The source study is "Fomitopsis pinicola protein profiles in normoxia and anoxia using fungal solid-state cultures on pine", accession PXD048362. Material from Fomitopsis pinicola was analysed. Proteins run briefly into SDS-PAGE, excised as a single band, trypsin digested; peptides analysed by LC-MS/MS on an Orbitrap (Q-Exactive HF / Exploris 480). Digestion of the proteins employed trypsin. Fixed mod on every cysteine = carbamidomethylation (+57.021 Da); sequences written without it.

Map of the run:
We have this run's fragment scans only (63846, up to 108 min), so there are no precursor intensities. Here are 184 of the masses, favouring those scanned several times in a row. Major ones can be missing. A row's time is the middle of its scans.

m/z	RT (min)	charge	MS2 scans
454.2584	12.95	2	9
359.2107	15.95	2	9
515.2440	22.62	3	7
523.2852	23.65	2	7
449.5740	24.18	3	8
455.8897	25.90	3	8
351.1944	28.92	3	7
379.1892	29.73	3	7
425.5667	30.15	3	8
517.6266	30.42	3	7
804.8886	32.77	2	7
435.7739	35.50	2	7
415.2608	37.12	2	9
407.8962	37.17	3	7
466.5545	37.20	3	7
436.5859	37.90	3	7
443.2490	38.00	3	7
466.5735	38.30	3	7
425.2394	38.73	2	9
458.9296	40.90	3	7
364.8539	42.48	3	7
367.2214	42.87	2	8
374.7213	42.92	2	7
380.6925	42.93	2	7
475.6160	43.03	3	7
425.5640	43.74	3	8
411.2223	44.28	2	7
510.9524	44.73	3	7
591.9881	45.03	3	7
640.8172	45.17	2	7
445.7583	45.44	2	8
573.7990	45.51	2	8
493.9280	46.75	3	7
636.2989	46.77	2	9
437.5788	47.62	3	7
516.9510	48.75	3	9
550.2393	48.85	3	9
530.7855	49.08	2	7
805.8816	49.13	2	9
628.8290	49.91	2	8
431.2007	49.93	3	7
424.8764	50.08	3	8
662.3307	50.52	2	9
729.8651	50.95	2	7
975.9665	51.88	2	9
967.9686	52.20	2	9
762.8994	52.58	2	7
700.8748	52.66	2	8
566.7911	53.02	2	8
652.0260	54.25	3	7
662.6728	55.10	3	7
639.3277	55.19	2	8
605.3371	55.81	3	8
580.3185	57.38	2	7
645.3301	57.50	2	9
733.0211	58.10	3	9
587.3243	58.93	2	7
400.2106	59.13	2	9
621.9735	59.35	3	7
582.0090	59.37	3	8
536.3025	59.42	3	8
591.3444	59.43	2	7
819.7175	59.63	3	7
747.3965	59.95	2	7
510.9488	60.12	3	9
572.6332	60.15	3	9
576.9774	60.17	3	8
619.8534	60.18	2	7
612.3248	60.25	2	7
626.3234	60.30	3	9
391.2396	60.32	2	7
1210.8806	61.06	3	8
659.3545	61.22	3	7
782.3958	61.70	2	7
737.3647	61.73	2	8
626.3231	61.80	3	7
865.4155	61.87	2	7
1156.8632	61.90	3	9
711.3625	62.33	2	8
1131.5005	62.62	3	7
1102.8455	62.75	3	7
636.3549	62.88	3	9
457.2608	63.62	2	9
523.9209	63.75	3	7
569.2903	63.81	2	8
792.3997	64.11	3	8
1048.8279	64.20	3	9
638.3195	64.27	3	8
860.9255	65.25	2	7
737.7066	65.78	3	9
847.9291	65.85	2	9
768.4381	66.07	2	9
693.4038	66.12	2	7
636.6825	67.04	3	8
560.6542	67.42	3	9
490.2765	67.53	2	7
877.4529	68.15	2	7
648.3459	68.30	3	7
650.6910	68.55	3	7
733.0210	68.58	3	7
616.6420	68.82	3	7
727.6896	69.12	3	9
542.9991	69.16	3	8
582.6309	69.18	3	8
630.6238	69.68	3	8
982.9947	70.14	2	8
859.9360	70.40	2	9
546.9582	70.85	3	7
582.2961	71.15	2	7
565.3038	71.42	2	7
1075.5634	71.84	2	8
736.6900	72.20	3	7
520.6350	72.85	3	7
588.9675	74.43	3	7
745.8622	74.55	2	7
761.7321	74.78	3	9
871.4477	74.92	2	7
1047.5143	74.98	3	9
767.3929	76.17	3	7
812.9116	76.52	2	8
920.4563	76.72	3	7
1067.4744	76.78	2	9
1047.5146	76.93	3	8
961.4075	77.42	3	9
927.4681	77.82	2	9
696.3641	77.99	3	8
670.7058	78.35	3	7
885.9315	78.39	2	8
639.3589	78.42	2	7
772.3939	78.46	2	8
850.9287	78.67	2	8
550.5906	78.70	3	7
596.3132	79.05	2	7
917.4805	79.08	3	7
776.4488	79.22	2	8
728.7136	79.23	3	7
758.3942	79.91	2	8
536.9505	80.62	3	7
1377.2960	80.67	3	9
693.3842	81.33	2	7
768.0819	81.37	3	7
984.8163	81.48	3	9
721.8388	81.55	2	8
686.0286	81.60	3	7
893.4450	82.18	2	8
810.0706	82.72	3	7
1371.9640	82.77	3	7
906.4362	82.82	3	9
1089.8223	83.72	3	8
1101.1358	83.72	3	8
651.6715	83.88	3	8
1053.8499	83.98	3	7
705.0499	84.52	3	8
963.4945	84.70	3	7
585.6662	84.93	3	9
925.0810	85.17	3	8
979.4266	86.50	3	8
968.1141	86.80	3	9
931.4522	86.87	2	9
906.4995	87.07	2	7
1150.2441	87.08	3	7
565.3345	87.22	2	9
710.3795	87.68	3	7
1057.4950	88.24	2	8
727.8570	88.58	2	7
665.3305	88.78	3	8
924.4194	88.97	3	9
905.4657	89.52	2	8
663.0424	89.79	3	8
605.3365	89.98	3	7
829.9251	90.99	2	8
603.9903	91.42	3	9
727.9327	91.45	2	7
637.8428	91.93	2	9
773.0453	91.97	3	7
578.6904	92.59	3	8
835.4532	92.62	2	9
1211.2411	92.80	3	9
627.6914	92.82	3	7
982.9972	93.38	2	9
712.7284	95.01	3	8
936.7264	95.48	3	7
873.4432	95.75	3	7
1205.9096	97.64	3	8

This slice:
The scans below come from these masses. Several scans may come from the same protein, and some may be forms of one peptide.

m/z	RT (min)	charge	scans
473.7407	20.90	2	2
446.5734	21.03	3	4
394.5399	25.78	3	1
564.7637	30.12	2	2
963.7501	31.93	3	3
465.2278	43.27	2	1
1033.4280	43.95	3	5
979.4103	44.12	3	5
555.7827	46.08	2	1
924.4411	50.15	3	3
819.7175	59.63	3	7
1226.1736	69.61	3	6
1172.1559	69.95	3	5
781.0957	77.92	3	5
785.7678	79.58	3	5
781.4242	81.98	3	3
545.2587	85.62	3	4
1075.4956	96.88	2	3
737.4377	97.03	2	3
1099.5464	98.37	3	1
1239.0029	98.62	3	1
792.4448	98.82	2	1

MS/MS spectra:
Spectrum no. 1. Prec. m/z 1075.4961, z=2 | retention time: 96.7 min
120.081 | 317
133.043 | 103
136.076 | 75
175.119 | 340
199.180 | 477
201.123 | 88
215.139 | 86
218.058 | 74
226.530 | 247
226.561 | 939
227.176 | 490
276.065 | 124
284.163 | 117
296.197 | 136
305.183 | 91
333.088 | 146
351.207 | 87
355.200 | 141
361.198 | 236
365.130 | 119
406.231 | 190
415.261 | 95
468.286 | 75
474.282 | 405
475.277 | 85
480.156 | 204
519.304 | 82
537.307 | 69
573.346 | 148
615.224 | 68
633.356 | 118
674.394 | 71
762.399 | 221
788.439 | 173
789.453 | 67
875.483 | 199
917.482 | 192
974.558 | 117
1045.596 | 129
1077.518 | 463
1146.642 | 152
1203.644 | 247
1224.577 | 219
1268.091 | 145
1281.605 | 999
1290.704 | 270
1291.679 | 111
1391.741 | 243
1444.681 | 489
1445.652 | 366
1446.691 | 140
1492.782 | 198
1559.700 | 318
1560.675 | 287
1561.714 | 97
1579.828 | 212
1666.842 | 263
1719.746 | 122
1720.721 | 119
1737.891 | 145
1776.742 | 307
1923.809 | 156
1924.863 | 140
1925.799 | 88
Shortlist:
* ILFGCDYGFCENTVLWR: confident, 99%
Fragment annotation:
120.081,immonium F
133.043,immonium C(cam)
136.076,immonium Y
175.119,y1
199.180,a2
201.123,internal-TV
218.058,internal-GC
227.176,b2
276.065,internal-CD
333.088,internal-GCD
361.198,y2
365.130,internal-FGC
474.282,y3
480.156,internal-FGCD
573.346,y4
674.394,y5
788.439,y6
917.482,y7
1077.518,y8
1224.577,y9
1281.605,y10
1444.681,y11
1559.700,y12
1776.742,y14
1923.809,y15

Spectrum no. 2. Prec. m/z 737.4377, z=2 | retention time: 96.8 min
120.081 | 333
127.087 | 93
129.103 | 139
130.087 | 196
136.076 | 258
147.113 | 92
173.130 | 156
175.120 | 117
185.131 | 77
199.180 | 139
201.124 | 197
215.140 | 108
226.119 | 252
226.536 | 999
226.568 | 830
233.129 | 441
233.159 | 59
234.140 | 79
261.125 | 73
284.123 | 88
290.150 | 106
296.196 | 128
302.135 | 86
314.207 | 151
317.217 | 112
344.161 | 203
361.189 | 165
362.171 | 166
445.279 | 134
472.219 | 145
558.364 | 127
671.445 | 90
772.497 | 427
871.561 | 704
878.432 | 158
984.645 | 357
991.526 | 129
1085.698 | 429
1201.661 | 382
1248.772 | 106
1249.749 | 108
Shortlist:
* AGPYTIVTLLQGIK: confident, 99%
Fragment annotation:
129.103,y1-H2O
130.087,y1-NH3
136.076,immonium Y
147.113,y1
226.119,b3
296.196,internal-TIV-H2O
314.207,internal-TIV
317.217,y3
344.161,internal-PYT-H2O
362.171,internal-PYT
445.279,y4
472.219,b5-H2O
558.364,y5
671.445,y6
772.497,y7
871.561,y8
984.645,y9
1085.698,y10
1248.772,y11

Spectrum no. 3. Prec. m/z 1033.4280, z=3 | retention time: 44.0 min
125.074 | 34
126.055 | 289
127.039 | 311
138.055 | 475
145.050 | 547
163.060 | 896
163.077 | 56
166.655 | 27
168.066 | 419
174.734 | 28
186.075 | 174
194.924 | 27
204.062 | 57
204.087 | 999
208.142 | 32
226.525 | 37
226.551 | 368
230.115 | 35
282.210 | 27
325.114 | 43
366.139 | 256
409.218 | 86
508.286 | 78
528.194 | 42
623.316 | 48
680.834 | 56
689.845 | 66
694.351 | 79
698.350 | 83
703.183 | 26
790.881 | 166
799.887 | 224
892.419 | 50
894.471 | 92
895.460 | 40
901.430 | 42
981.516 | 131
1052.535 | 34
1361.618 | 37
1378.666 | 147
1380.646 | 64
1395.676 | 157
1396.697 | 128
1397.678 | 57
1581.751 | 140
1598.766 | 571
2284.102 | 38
Shortlist:
* QTN[+1702.5813]ASSLADVSFR: probable, 90%
Fragment annotation:
138.055,HexNAc fragment
168.066,HexNAc-2H2O
186.075,HexNAc-H2O
204.087,HexNAc
230.115,b2
366.139,HexHexNAc
409.218,y3
508.286,y4
528.194,Hex2HexNAc
623.316,y5
694.351,y6
698.350,Y0^2
799.887,Y1^2
894.471,y8
901.430,Y2^2
981.516,y9
1052.535,y10
1395.676,Y0
1598.766,Y1

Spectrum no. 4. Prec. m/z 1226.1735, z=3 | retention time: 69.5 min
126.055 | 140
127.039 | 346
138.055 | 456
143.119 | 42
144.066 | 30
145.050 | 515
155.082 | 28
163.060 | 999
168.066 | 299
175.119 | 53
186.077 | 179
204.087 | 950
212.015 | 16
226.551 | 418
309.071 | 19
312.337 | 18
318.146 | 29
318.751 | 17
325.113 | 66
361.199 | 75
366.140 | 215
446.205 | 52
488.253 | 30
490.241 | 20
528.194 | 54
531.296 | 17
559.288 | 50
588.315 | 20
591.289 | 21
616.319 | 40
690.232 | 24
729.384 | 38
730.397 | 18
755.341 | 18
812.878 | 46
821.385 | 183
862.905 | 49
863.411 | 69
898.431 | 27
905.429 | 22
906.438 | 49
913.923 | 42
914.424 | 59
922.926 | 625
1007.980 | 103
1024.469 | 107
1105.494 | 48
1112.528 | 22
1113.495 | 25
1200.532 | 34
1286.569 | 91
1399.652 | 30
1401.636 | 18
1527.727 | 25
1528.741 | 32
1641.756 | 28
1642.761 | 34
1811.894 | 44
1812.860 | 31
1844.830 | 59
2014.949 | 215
Shortlist:
* GIPGYQLSSGN[+1864.6342]FTEWR: probable, 90%
Fragment annotation:
138.055,HexNAc fragment
143.119,a2
144.066,HexNAc fragment
155.082,internal-PG
168.066,HexNAc-2H2O
175.119,y1
186.077,HexNAc-H2O
204.087,HexNAc
318.146,internal-PGY
361.199,y2
366.140,HexHexNAc
446.205,y7-H2O^2
488.253,b5
490.241,y3
528.194,Hex2HexNAc
559.288,internal-PGYQL
588.315,a6
591.289,y4
616.319,b6
729.384,b7
812.878,y14-NH3^2
821.385,y14^2
906.438,Y0^2
1007.980,Y1^2
1641.756,y14
1642.761,y14 isotope
1811.894,Y0
2014.949,Y1

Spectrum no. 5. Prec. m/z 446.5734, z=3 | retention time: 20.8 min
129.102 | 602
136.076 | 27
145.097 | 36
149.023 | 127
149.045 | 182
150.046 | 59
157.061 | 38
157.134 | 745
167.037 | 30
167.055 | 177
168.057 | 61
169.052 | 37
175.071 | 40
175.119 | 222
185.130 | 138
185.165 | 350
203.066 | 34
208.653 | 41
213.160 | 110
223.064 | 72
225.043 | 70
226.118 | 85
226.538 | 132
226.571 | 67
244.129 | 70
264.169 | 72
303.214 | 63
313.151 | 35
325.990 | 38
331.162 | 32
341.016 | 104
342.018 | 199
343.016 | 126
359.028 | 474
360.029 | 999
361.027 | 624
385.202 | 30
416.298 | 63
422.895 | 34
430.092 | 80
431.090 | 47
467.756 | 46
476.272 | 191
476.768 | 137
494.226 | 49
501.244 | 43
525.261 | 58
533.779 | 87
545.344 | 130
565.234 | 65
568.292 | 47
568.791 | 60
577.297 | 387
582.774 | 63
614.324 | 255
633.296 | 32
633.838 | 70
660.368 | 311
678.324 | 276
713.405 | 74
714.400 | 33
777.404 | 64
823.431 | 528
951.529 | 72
Shortlist:
* ALSDKYDELKR: confident, 99%
Fragment annotation:
136.076,immonium Y
157.134,a2
175.119,y1
185.130,b2
208.653,y3^2
264.169,y4-H2O^2
303.214,y2
331.162,b6-NH3^2
385.202,y9^3
416.298,y3
422.895,y10^3
467.756,y7-NH3^2
476.272,y7^2
494.226,internal-SDKY
525.261,y8-NH3^2
533.779,y8^2
545.344,y4
568.292,y9-H2O^2
568.791,y9-H2O^2 isotope
577.297,y9^2
633.838,y10^2
660.368,y5
823.431,y6
951.529,y7

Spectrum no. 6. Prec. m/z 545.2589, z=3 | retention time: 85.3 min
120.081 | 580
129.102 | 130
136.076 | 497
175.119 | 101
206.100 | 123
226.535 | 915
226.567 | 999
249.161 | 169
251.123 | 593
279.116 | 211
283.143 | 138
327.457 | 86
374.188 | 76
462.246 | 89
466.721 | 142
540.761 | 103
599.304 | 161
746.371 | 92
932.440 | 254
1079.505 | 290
Shortlist:
* MFLYFGEFHTWR: confident, 99%
Fragment annotation:
120.081,immonium F
136.076,immonium Y
175.119,y1
251.123,a2
279.116,b2
374.188,b3-H2O
462.246,y3
466.721,y7^2
599.304,y4
746.371,y5
932.440,y7
1079.505,y8

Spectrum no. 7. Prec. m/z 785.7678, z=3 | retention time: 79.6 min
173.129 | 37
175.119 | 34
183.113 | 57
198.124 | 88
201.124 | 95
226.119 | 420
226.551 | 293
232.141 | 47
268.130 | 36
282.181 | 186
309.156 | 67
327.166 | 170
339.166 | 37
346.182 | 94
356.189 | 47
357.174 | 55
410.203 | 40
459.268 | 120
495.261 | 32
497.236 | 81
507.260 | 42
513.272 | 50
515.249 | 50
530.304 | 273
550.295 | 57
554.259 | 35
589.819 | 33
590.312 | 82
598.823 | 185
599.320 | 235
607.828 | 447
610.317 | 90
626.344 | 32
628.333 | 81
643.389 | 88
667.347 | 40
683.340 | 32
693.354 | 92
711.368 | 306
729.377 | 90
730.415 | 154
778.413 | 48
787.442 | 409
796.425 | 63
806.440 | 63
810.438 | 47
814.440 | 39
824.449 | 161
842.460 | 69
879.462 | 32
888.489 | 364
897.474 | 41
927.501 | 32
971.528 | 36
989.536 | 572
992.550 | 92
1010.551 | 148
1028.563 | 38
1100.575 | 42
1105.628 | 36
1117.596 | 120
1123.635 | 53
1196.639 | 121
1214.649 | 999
Shortlist: not identified

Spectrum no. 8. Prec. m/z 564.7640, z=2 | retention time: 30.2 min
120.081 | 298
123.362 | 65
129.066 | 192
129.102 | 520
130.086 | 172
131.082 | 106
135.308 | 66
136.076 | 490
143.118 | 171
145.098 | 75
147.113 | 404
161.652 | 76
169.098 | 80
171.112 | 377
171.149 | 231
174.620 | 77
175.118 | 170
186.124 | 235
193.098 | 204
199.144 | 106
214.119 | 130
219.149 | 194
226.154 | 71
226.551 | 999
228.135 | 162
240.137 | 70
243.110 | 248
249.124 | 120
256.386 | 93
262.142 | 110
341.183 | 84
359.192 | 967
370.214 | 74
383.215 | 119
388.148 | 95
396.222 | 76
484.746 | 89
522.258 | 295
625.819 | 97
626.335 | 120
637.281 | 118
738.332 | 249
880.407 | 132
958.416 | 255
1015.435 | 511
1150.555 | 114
Shortlist:
* LGGYTDYPDK: confident, 99%
Fragment annotation:
129.102,y1-H2O
130.086,y1-NH3
136.076,immonium Y
143.118,a2
147.113,y1
171.112,b2
228.135,b3
262.142,y2
341.183,y3-H2O
359.192,y3
522.258,y4
637.281,y5
738.332,y6
958.416,y8
1015.435,y9

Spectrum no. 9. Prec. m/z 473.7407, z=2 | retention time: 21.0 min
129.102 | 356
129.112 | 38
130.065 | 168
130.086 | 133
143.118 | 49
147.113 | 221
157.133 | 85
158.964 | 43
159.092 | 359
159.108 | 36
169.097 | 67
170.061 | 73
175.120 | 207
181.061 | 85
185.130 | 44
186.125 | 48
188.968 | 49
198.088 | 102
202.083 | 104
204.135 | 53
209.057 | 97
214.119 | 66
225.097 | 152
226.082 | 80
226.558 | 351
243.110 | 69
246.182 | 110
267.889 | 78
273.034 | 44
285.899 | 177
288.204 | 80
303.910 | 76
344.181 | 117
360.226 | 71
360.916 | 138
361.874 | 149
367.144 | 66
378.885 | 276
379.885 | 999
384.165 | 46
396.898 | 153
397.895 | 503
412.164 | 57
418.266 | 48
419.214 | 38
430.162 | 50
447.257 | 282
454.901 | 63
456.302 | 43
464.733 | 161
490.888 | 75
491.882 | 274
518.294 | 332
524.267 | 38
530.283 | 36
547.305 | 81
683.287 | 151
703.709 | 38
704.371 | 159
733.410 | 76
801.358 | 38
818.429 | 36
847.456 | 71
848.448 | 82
Shortlist:
* QNWASNVK: confident, 99%
Fragment annotation:
129.102,y1-H2O
130.086,y1-NH3
147.113,y1
159.092,immonium W
225.097,b2-H2O
226.082,b2-NH3
243.110,b2
246.182,y2
344.181,y6-NH3^2
360.226,y3
412.164,b3-NH3
447.257,y4
464.733,precursor-H2O^2
518.294,y5
683.287,b6-H2O
704.371,y6
818.429,y7

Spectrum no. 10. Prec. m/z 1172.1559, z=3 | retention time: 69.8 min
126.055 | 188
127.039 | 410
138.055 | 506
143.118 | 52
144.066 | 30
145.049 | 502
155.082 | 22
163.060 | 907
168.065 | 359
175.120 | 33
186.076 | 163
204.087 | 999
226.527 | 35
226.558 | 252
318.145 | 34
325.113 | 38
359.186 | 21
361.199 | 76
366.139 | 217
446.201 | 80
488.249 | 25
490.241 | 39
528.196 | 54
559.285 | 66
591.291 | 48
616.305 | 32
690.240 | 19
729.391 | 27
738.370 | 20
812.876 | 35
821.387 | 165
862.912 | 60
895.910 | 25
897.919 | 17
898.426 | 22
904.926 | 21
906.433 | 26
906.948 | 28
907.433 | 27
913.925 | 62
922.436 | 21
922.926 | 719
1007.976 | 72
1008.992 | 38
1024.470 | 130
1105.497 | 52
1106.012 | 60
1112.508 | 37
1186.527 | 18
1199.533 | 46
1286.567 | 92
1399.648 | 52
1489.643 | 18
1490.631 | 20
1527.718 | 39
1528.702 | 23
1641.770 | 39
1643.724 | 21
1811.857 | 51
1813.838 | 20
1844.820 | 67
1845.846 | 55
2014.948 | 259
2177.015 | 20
Shortlist:
* GIPGYQLSSGN[+1702.5813]FTEWR: probable, 90%
Fragment annotation:
138.055,HexNAc fragment
143.118,a2
144.066,HexNAc fragment
155.082,internal-PG
168.065,HexNAc-2H2O
175.120,y1
186.076,HexNAc-H2O
204.087,HexNAc
318.145,internal-PGY
361.199,y2
366.139,HexHexNAc
446.201,y7-H2O^2
488.249,b5
490.241,y3
528.196,Hex2HexNAc
559.285,internal-PGYQL
591.291,y4
616.305,b6
729.391,b7
738.370,y5
812.876,y14-NH3^2
821.387,y14^2
906.433,Y0^2
1007.976,Y1^2
1641.770,y14
1811.857,Y0
2014.948,Y1

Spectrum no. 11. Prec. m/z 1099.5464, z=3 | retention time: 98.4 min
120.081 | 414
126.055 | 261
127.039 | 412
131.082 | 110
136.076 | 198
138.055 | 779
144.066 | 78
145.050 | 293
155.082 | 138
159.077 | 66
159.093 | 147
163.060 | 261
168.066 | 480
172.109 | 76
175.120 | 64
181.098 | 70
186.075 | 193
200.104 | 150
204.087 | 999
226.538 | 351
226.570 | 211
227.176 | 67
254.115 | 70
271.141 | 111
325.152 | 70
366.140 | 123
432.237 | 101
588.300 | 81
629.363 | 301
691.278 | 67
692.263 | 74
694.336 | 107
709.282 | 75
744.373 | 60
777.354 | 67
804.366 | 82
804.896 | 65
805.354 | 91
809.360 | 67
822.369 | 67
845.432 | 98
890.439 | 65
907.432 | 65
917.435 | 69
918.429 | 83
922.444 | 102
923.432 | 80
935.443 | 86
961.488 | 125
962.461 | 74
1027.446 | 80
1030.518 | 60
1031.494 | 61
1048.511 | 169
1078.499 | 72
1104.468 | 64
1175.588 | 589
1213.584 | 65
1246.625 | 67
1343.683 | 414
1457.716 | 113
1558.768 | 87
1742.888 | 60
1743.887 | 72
Shortlist:
* QAAAGQNGASVYIHWALTNPAPGVLDFDAWR: probable, 90%
Fragment annotation:
120.081,immonium F
136.076,immonium Y
159.093,immonium W
172.109,a2
175.120,y1
200.104,b2
254.115,b3-NH3
271.141,b3
325.152,b4-NH3
432.237,y3
588.300,y10^2
694.336,y5
809.360,y6
922.444,y7
1175.588,y10
1246.625,y11
1343.683,y12
1457.716,y13
1558.768,y14
1742.888,y16
1743.887,y16 isotope

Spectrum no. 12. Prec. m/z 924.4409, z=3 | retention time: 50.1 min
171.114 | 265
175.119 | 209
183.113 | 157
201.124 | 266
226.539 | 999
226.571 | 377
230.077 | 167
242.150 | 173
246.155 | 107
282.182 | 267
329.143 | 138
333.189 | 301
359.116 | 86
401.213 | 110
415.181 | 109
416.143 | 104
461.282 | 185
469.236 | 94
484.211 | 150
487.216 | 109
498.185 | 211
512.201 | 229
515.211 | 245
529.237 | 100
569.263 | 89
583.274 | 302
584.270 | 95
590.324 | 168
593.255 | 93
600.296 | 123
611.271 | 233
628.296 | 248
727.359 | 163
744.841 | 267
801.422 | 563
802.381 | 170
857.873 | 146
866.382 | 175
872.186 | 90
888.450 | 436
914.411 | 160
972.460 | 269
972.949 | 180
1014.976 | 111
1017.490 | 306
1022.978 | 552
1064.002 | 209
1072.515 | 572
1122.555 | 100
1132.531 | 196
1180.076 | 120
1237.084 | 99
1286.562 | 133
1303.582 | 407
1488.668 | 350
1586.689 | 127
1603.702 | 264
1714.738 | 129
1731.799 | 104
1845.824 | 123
Shortlist:
* VGED[+14.0157]NVVTVIQDGQGNDESPNEKSAR: possible, 50%
* VGE[+14.0157]DNVVTVIQDGQGNDESPNEKSAR: unlikely, 30%
Positional isomers that this scan does not fully resolve.
Fragment annotation for the first candidate:
175.119,y1
183.113,internal-VT-H2O
201.124,internal-VT
230.077,internal-ND
242.150,internal-IQ
246.155,y2
333.189,y3
401.213,y7^2
415.181,b4
416.143,internal-GNDE
461.282,y4
512.201,b5-NH3
590.324,y5
600.296,a6
611.271,b6-NH3
628.296,b6
727.359,b7
744.841,y14^2
801.422,y7
857.873,y16-NH3^2
866.382,y16^2
888.450,y8
914.411,y17-NH3^2
972.460,y18^2
1017.490,y9
1022.978,y19^2
1064.002,y20-NH3^2
1072.515,y20^2
1132.531,y10
1286.562,y12-NH3
1303.582,y12
1488.668,y14
1586.689,y15-NH3
1603.702,y15
1714.738,y16-NH3

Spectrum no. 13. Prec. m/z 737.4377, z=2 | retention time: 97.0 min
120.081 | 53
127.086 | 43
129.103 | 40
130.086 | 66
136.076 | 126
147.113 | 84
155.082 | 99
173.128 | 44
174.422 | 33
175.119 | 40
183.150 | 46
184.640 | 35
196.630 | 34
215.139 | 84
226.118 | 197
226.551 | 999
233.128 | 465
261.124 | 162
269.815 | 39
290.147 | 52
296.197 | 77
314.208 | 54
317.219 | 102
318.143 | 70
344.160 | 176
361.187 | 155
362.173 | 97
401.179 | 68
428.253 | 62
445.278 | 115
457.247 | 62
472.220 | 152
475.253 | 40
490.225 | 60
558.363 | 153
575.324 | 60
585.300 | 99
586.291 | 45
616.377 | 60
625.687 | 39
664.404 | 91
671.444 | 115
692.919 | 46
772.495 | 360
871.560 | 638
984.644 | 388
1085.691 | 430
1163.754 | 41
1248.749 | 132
The same precursor as scan 2 and at about the same time. The peaks in common include scan 2's y4, y5, y6, y7, y8, y9, y10 and y11.
Shortlist:
* AGPYTIVTLLQGIK: confident, 99%
Fragment annotation:
127.086,internal-GP-CO
129.103,y1-H2O
130.086,y1-NH3
136.076,immonium Y
147.113,y1
155.082,internal-GP
215.139,internal-TI
226.118,b3
233.128,internal-PY-CO
261.124,internal-PY
296.197,internal-TIV-H2O
314.208,internal-TIV
317.219,y3
318.143,internal-GPY
344.160,internal-PYT-H2O
362.173,internal-PYT
428.253,y4-NH3
445.278,y4
472.220,b5-H2O
475.253,internal-PYTI
490.225,b5
558.363,y5
585.300,b6-H2O
616.377,y11-NH3^2
664.404,y12-H2O^2
671.444,y6
692.919,y13-H2O^2
772.495,y7
871.560,y8
984.644,y9
1085.691,y10
1248.749,y11

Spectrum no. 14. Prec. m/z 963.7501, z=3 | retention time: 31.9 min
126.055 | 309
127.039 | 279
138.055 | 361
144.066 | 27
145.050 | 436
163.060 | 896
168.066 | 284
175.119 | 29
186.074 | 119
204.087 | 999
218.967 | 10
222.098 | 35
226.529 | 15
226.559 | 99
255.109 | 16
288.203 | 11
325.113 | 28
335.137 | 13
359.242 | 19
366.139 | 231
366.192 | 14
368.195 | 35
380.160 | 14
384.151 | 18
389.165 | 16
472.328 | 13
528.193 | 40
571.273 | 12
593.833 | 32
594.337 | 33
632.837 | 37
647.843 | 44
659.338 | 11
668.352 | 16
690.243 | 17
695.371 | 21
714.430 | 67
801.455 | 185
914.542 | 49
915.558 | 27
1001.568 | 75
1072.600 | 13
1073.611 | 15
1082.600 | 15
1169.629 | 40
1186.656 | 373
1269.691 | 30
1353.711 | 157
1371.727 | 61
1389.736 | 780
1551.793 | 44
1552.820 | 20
Shortlist:
* N[+1702.5813]ASISGGQLALR: probable, 90%
Fragment annotation:
138.055,HexNAc fragment
144.066,HexNAc fragment
168.066,HexNAc-2H2O
175.119,y1
186.074,HexNAc-H2O
204.087,HexNAc
255.109,b3-H2O
288.203,y2
359.242,y3
366.139,HexHexNAc
368.195,b4-H2O
472.328,y4
528.193,Hex2HexNAc
593.833,Y0^2
594.337,Y0^2 isotope
695.371,Y1^2
714.430,y7
801.455,y8
914.542,y9
1001.568,y10
1072.600,y11
1073.611,y11 isotope
1186.656,Y0
1389.736,Y1

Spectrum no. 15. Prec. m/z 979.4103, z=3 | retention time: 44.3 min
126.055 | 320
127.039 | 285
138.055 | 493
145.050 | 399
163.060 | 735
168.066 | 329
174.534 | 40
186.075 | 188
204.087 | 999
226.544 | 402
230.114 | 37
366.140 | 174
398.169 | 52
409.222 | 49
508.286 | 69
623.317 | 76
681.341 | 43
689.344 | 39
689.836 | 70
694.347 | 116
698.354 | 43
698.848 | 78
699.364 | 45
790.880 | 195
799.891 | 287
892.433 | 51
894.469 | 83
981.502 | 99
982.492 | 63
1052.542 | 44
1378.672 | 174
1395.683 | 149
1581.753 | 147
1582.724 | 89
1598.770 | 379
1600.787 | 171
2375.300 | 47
Shortlist:
* QTN[+1540.5285]ASSLADVSFR: probable, 90%
Fragment annotation:
138.055,HexNAc fragment
168.066,HexNAc-2H2O
186.075,HexNAc-H2O
204.087,HexNAc
230.114,b2
366.140,HexHexNAc
398.169,b4-NH3
409.222,y3
508.286,y4
623.317,y5
694.347,y6
698.354,Y0^2
799.891,Y1^2
894.469,y8
981.502,y9
1052.542,y10
1395.683,Y0
1598.770,Y1

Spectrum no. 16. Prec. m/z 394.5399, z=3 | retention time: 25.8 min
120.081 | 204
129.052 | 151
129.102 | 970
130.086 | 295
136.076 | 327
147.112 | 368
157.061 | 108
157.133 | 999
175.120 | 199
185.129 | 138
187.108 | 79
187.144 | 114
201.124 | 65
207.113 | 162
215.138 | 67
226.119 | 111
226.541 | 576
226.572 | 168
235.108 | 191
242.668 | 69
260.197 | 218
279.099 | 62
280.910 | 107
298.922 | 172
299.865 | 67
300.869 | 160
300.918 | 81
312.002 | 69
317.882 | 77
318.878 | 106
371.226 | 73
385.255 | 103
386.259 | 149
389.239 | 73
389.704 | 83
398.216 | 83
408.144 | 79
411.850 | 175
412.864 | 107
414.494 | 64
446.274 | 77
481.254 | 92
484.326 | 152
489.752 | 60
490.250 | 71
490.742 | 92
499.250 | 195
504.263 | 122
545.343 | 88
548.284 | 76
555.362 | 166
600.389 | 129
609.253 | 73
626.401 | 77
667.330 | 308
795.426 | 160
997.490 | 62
Against scan 5, the neutral mass is about 156.10 Da lighter. The peaks in common include that scan's b2. Shifted by that mass: that scan's y2 to 147.112 (y1 here), y3 to 260.197 (y2 here), y4 to 389.239 (y3 here), y5 to 504.263 (y4 here), y6 to 667.330 (y5 here).
Shortlist:
* ALSDKYDELK: confident, 99%
Fragment annotation:
129.102,y1-H2O
130.086,y1-NH3
136.076,immonium Y
147.112,y1
157.133,a2
185.129,b2
260.197,y2
371.226,y3-H2O
389.239,y3
389.704,y6-NH3^2
398.216,y6^2
499.250,y8^2
504.263,y4
667.330,y5
795.426,y6
997.490,y8

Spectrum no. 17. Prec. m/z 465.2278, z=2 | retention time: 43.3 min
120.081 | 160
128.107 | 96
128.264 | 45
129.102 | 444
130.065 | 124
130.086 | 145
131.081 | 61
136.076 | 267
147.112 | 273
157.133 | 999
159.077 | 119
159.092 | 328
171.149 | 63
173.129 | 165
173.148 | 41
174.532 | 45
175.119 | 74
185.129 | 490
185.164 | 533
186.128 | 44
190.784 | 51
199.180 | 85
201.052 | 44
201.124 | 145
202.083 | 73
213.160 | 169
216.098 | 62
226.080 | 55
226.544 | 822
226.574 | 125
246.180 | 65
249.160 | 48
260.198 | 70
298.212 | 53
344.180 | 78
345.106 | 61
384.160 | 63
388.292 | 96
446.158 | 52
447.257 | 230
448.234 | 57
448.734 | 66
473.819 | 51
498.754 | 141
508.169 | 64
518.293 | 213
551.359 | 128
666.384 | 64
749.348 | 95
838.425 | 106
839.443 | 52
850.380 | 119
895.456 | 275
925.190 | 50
Relative to scan 9, the neutral mass is about 17.03 Da lighter. Recurring here: scan 9's y1, y2, y4 and y5. Moved by the same mass: that scan's b2 to 226.080.
Shortlist:
* [-17.0265]-QNWASNVK: confident, 99%
Fragment annotation:
129.102,y1-H2O
130.086,y1-NH3
147.112,y1
159.092,immonium W
226.080,b2
246.180,y2
344.180,y6-NH3^2
384.160,a3
447.257,y4
518.293,y5
Another precursor seems to contribute: ALLVTGGDDYKIK (3+), giving b2 185.129, y2 260.198, b3 298.212, y3 388.292, y5 666.384, y7 838.425

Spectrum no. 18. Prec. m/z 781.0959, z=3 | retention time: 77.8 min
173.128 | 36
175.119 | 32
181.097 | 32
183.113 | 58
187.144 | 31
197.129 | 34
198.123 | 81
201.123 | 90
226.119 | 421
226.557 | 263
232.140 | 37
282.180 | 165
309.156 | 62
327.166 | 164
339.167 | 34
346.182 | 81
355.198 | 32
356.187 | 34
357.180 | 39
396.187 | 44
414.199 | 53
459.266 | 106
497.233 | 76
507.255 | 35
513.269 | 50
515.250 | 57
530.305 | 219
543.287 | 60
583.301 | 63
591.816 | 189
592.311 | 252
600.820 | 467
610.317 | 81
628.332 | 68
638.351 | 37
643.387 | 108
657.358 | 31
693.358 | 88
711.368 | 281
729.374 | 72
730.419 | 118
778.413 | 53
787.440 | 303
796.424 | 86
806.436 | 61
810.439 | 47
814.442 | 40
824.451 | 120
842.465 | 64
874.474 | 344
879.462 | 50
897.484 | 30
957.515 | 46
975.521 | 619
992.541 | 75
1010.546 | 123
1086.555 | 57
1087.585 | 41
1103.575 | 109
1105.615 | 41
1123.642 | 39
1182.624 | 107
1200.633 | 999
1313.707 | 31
Shortlist:
* ISVPTSAGTLTIPQTSGSIALNGR: confident, 99%
Fragment annotation:
173.128,a2
175.119,y1
183.113,b2-H2O
197.129,internal-VP
198.123,internal-PQ-CO
201.123,b2
226.119,internal-PQ
232.140,y2
282.180,b3-H2O
309.156,internal-PQT-H2O
327.166,internal-PQT
346.182,y3
414.199,internal-PQTS
459.266,y4
530.305,y5
543.287,y11-H2O^2
591.816,y12-H2O^2
592.311,y12-NH3^2
600.820,y12^2
638.351,b7-H2O
643.387,y6
657.358,y13^2
730.419,y7
787.440,y8
796.424,b9-H2O
806.436,y16-NH3^2
874.474,y9
957.515,y10-H2O
975.521,y10
1010.546,b11-H2O
1086.555,y11-NH3
1103.575,y11
1123.642,b12-H2O
1182.624,y12-H2O
1200.633,y12
1313.707,y13

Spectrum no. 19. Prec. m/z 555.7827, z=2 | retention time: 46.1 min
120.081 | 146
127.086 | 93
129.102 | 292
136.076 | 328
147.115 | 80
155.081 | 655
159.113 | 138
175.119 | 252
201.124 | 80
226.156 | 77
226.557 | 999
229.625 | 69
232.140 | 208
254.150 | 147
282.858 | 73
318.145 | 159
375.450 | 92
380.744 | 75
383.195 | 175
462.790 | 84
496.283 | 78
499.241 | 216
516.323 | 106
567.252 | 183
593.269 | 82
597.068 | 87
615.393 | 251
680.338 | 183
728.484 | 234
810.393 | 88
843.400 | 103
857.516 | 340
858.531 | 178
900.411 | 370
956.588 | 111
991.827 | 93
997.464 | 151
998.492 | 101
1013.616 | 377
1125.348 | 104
Shortlist:
* IPGYLYGDGR: confident, 99%
Fragment annotation:
136.076,immonium Y
175.119,y1
232.140,y2
318.145,internal-PGY
499.241,y9^2
567.252,y5
680.338,y6
843.400,y7

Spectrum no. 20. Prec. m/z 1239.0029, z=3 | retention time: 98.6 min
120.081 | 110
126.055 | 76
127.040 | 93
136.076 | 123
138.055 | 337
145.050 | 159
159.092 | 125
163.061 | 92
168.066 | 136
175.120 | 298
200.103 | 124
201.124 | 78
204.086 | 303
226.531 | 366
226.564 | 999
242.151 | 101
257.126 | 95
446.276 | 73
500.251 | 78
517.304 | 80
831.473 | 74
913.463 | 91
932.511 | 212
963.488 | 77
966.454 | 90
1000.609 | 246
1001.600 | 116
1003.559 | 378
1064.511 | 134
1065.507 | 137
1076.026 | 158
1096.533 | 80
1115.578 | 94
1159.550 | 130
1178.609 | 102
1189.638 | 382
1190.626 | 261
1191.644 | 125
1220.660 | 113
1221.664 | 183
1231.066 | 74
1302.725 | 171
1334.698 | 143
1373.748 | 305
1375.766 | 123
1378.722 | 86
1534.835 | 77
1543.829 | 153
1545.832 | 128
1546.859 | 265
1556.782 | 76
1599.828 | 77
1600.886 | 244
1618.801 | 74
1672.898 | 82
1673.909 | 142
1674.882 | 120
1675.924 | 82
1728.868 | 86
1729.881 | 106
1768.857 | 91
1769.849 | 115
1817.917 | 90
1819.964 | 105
Shortlist:
* QAGIFITLRPGPYINAETTAGGIALWATSQVAGTLR: probable, 90%
Fragment annotation:
120.081,immonium F
136.076,immonium Y
159.092,immonium W
175.120,y1
200.103,b2
242.151,internal-AGI
257.126,b3
446.276,y4
500.251,b5-NH3
517.304,y5
831.473,y8
932.511,y9
1000.609,b9
1003.559,y10
1189.638,y11
1302.725,y12
1373.748,y13
1534.835,y30-NH3^2
1599.828,b31^2
1600.886,y16

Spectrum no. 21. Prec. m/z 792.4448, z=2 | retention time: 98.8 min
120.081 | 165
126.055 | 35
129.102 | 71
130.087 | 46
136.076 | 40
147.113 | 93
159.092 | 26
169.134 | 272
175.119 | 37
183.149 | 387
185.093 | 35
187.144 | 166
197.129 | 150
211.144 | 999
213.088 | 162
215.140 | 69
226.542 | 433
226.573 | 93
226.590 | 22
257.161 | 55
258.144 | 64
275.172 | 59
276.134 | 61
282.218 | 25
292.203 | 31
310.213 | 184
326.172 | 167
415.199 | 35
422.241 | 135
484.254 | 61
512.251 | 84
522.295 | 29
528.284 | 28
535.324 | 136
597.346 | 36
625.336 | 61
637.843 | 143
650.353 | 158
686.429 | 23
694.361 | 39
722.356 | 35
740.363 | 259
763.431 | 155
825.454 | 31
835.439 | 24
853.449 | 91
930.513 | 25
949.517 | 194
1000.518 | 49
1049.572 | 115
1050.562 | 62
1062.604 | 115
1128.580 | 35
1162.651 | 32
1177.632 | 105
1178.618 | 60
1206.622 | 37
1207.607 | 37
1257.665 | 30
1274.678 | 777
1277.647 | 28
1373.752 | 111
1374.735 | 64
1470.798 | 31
Shortlist:
* LPVPDLWLDIFQK: confident, 99%
Fragment annotation:
120.081,immonium F
129.102,y1-H2O
130.087,y1-NH3
147.113,y1
159.092,immonium W
169.134,internal-PV-CO
183.149,a2
185.093,internal-PD-CO
197.129,internal-PV
211.144,b2
213.088,internal-PD
257.161,y2-H2O
258.144,y2-NH3
275.172,y2
276.134,internal-FQ
282.218,a3
292.203,b3-H2O
310.213,b3
326.172,internal-PDL
415.199,internal-DLW
422.241,y3
512.251,internal-PDLW
522.295,b5
528.284,internal-DLWL
535.324,y4
625.336,internal-PDLWL
637.843,y10^2
650.353,y5
740.363,internal-PDLWLD
763.431,y6
949.517,y7
1049.572,b9
1062.604,y8
1162.651,b10
1177.632,y9
1257.665,y10-NH3
1274.678,y10
1373.752,y11
1470.798,y12

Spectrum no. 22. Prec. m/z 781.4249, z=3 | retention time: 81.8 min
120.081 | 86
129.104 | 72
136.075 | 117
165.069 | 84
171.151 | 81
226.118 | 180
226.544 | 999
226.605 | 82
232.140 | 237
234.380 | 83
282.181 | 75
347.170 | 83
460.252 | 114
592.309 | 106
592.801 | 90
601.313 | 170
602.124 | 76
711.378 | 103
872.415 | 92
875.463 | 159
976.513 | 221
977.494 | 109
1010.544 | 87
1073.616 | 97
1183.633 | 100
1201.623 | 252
Compared with scan 18, this peptide measures about 0.99 Da heavier. Shared peaks include that scan's y2. Moved by the same mass: that scan's y3 to 347.170, y4 to 460.252, y9 to 875.463, y10 to 976.513, y12 to 1201.623.
Shortlist:
* ISVPTSAGTLTIPQTSGSIALN[+0.9840]GR: probable, 90%
Fragment annotation:
226.118,internal-PQ
232.140,y2
282.181,b3-H2O
347.170,y3
460.252,y4
592.309,y12-H2O^2
592.801,y12-NH3^2
601.313,y12^2
875.463,y9
976.513,y10
1010.544,b11-H2O
1201.623,y12

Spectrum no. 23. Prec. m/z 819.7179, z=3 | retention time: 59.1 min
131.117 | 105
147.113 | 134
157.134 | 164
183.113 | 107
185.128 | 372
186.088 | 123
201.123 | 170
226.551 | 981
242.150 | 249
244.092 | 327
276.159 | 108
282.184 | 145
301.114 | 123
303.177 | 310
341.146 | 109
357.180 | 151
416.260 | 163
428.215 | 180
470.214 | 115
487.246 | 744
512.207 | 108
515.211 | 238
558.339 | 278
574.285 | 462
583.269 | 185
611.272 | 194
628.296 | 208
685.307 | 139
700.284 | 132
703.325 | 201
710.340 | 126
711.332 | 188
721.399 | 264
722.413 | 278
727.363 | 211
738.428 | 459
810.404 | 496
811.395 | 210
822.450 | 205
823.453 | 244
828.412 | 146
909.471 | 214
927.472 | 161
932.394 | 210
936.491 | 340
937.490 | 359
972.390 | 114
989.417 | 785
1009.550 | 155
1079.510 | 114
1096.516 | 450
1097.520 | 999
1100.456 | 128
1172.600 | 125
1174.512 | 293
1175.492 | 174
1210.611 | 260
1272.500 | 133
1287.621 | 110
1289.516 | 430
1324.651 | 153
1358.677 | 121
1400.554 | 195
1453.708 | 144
Shortlist:
* VGED[+14.0157]NVVTVIQDGQGNDESPNEK: possible, 45%
* VGE[+14.0157]DNVVTVIQDGQGNDESPNEK: unlikely, 35%
Positional isomers that this scan does not fully resolve.
Fragment annotation for the first candidate:
147.113,y1
276.159,y2
301.114,internal-QDG
341.146,internal-PNE
357.180,internal-IQD
487.246,y4
512.207,b5-NH3
574.285,y5
611.272,b6-NH3
628.296,b6
685.307,y6-H2O
700.284,y13-H2O^2
703.325,y6
710.340,b7-NH3
727.363,b7
810.404,b8-H2O
811.395,b8-NH3
828.412,b8
909.471,b9-H2O
927.472,b9
932.394,y8
972.390,y9-NH3
989.417,y9
1100.456,y10-NH3
1174.512,y11
1272.500,y12-NH3
1289.516,y12
1400.554,y13-NH3

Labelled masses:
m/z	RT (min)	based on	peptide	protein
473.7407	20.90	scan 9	QNWASNVK	beta-galactosidase (S8EYH2)
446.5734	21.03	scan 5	ALSDKYDELKR	beta-galactosidase (S8EYH2)
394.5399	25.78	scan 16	ALSDKYDELK	beta-galactosidase (S8EYH2)
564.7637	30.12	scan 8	LGGYTDYPDK	beta-galactosidase (S8EYH2)
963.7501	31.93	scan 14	N[+1702.5813]ASISGGQLALR	beta-galactosidase (S8EYH2)
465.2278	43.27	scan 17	[-17.0265]-QNWASNVK	beta-galactosidase (S8EYH2)
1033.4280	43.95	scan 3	QTN[+1702.5813]ASSLADVSFR	beta-galactosidase (S8EYH2)
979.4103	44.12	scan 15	QTN[+1540.5285]ASSLADVSFR	beta-galactosidase (S8EYH2)
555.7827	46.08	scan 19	IPGYLYGDGR	beta-galactosidase (S8EYH2)
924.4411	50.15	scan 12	VGED[+14.0157]NVVTVIQDGQGNDESPNEKSAR (only a guess)	beta-galactosidase (S8EYH2), if the peptide is right
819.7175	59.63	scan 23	VGED[+14.0157]NVVTVIQDGQGNDESPNEK (site uncertain)	beta-galactosidase (S8EYH2)
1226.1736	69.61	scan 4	GIPGYQLSSGN[+1864.6342]FTEWR	beta-galactosidase (S8EYH2)
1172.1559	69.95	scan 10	GIPGYQLSSGN[+1702.5813]FTEWR	beta-galactosidase (S8EYH2)
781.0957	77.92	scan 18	ISVPTSAGTLTIPQTSGSIALNGR	beta-galactosidase (S8EYH2)
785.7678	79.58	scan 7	unlabelled	-
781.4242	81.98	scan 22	ISVPTSAGTLTIPQTSGSIALN[+0.9840]GR	beta-galactosidase (S8EYH2)
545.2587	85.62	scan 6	MFLYFGEFHTWR	beta-galactosidase (S8EYH2)
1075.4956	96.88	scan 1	ILFGCDYGFCENTVLWR	beta-galactosidase (S8EYH2)
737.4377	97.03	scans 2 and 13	AGPYTIVTLLQGIK	beta-galactosidase (S8EYH2)
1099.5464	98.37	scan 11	QAAAGQNGASVYIHWALTNPAPGVLDFDAWR	beta-galactosidase (S8EYH2)
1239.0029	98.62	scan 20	QAGIFITLRPGPYINAETTAGGIALWATSQVAGTLR	beta-galactosidase (S8EYH2)
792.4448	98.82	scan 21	LPVPDLWLDIFQK	beta-galactosidase (S8EYH2)

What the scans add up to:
- Scans 1, 2, 3, 4, 5, 6, 8, 9, 10, 11, 13, 14, 15, 16, 17, 18, 19, 20, 21, 22 and 23: 16 peptides of beta-galactosidase (FOMPIDRAFT_1152995, S8EYH2, Fomitopsis schrenkii). These scans cover residues 75-130, 141-176, 337-344, 380-390, 443-479, 550-563, 622-633, 721-747, 804-826, 830-845 and 850-859 of its 1015 residues. Scan 12 may belong here too.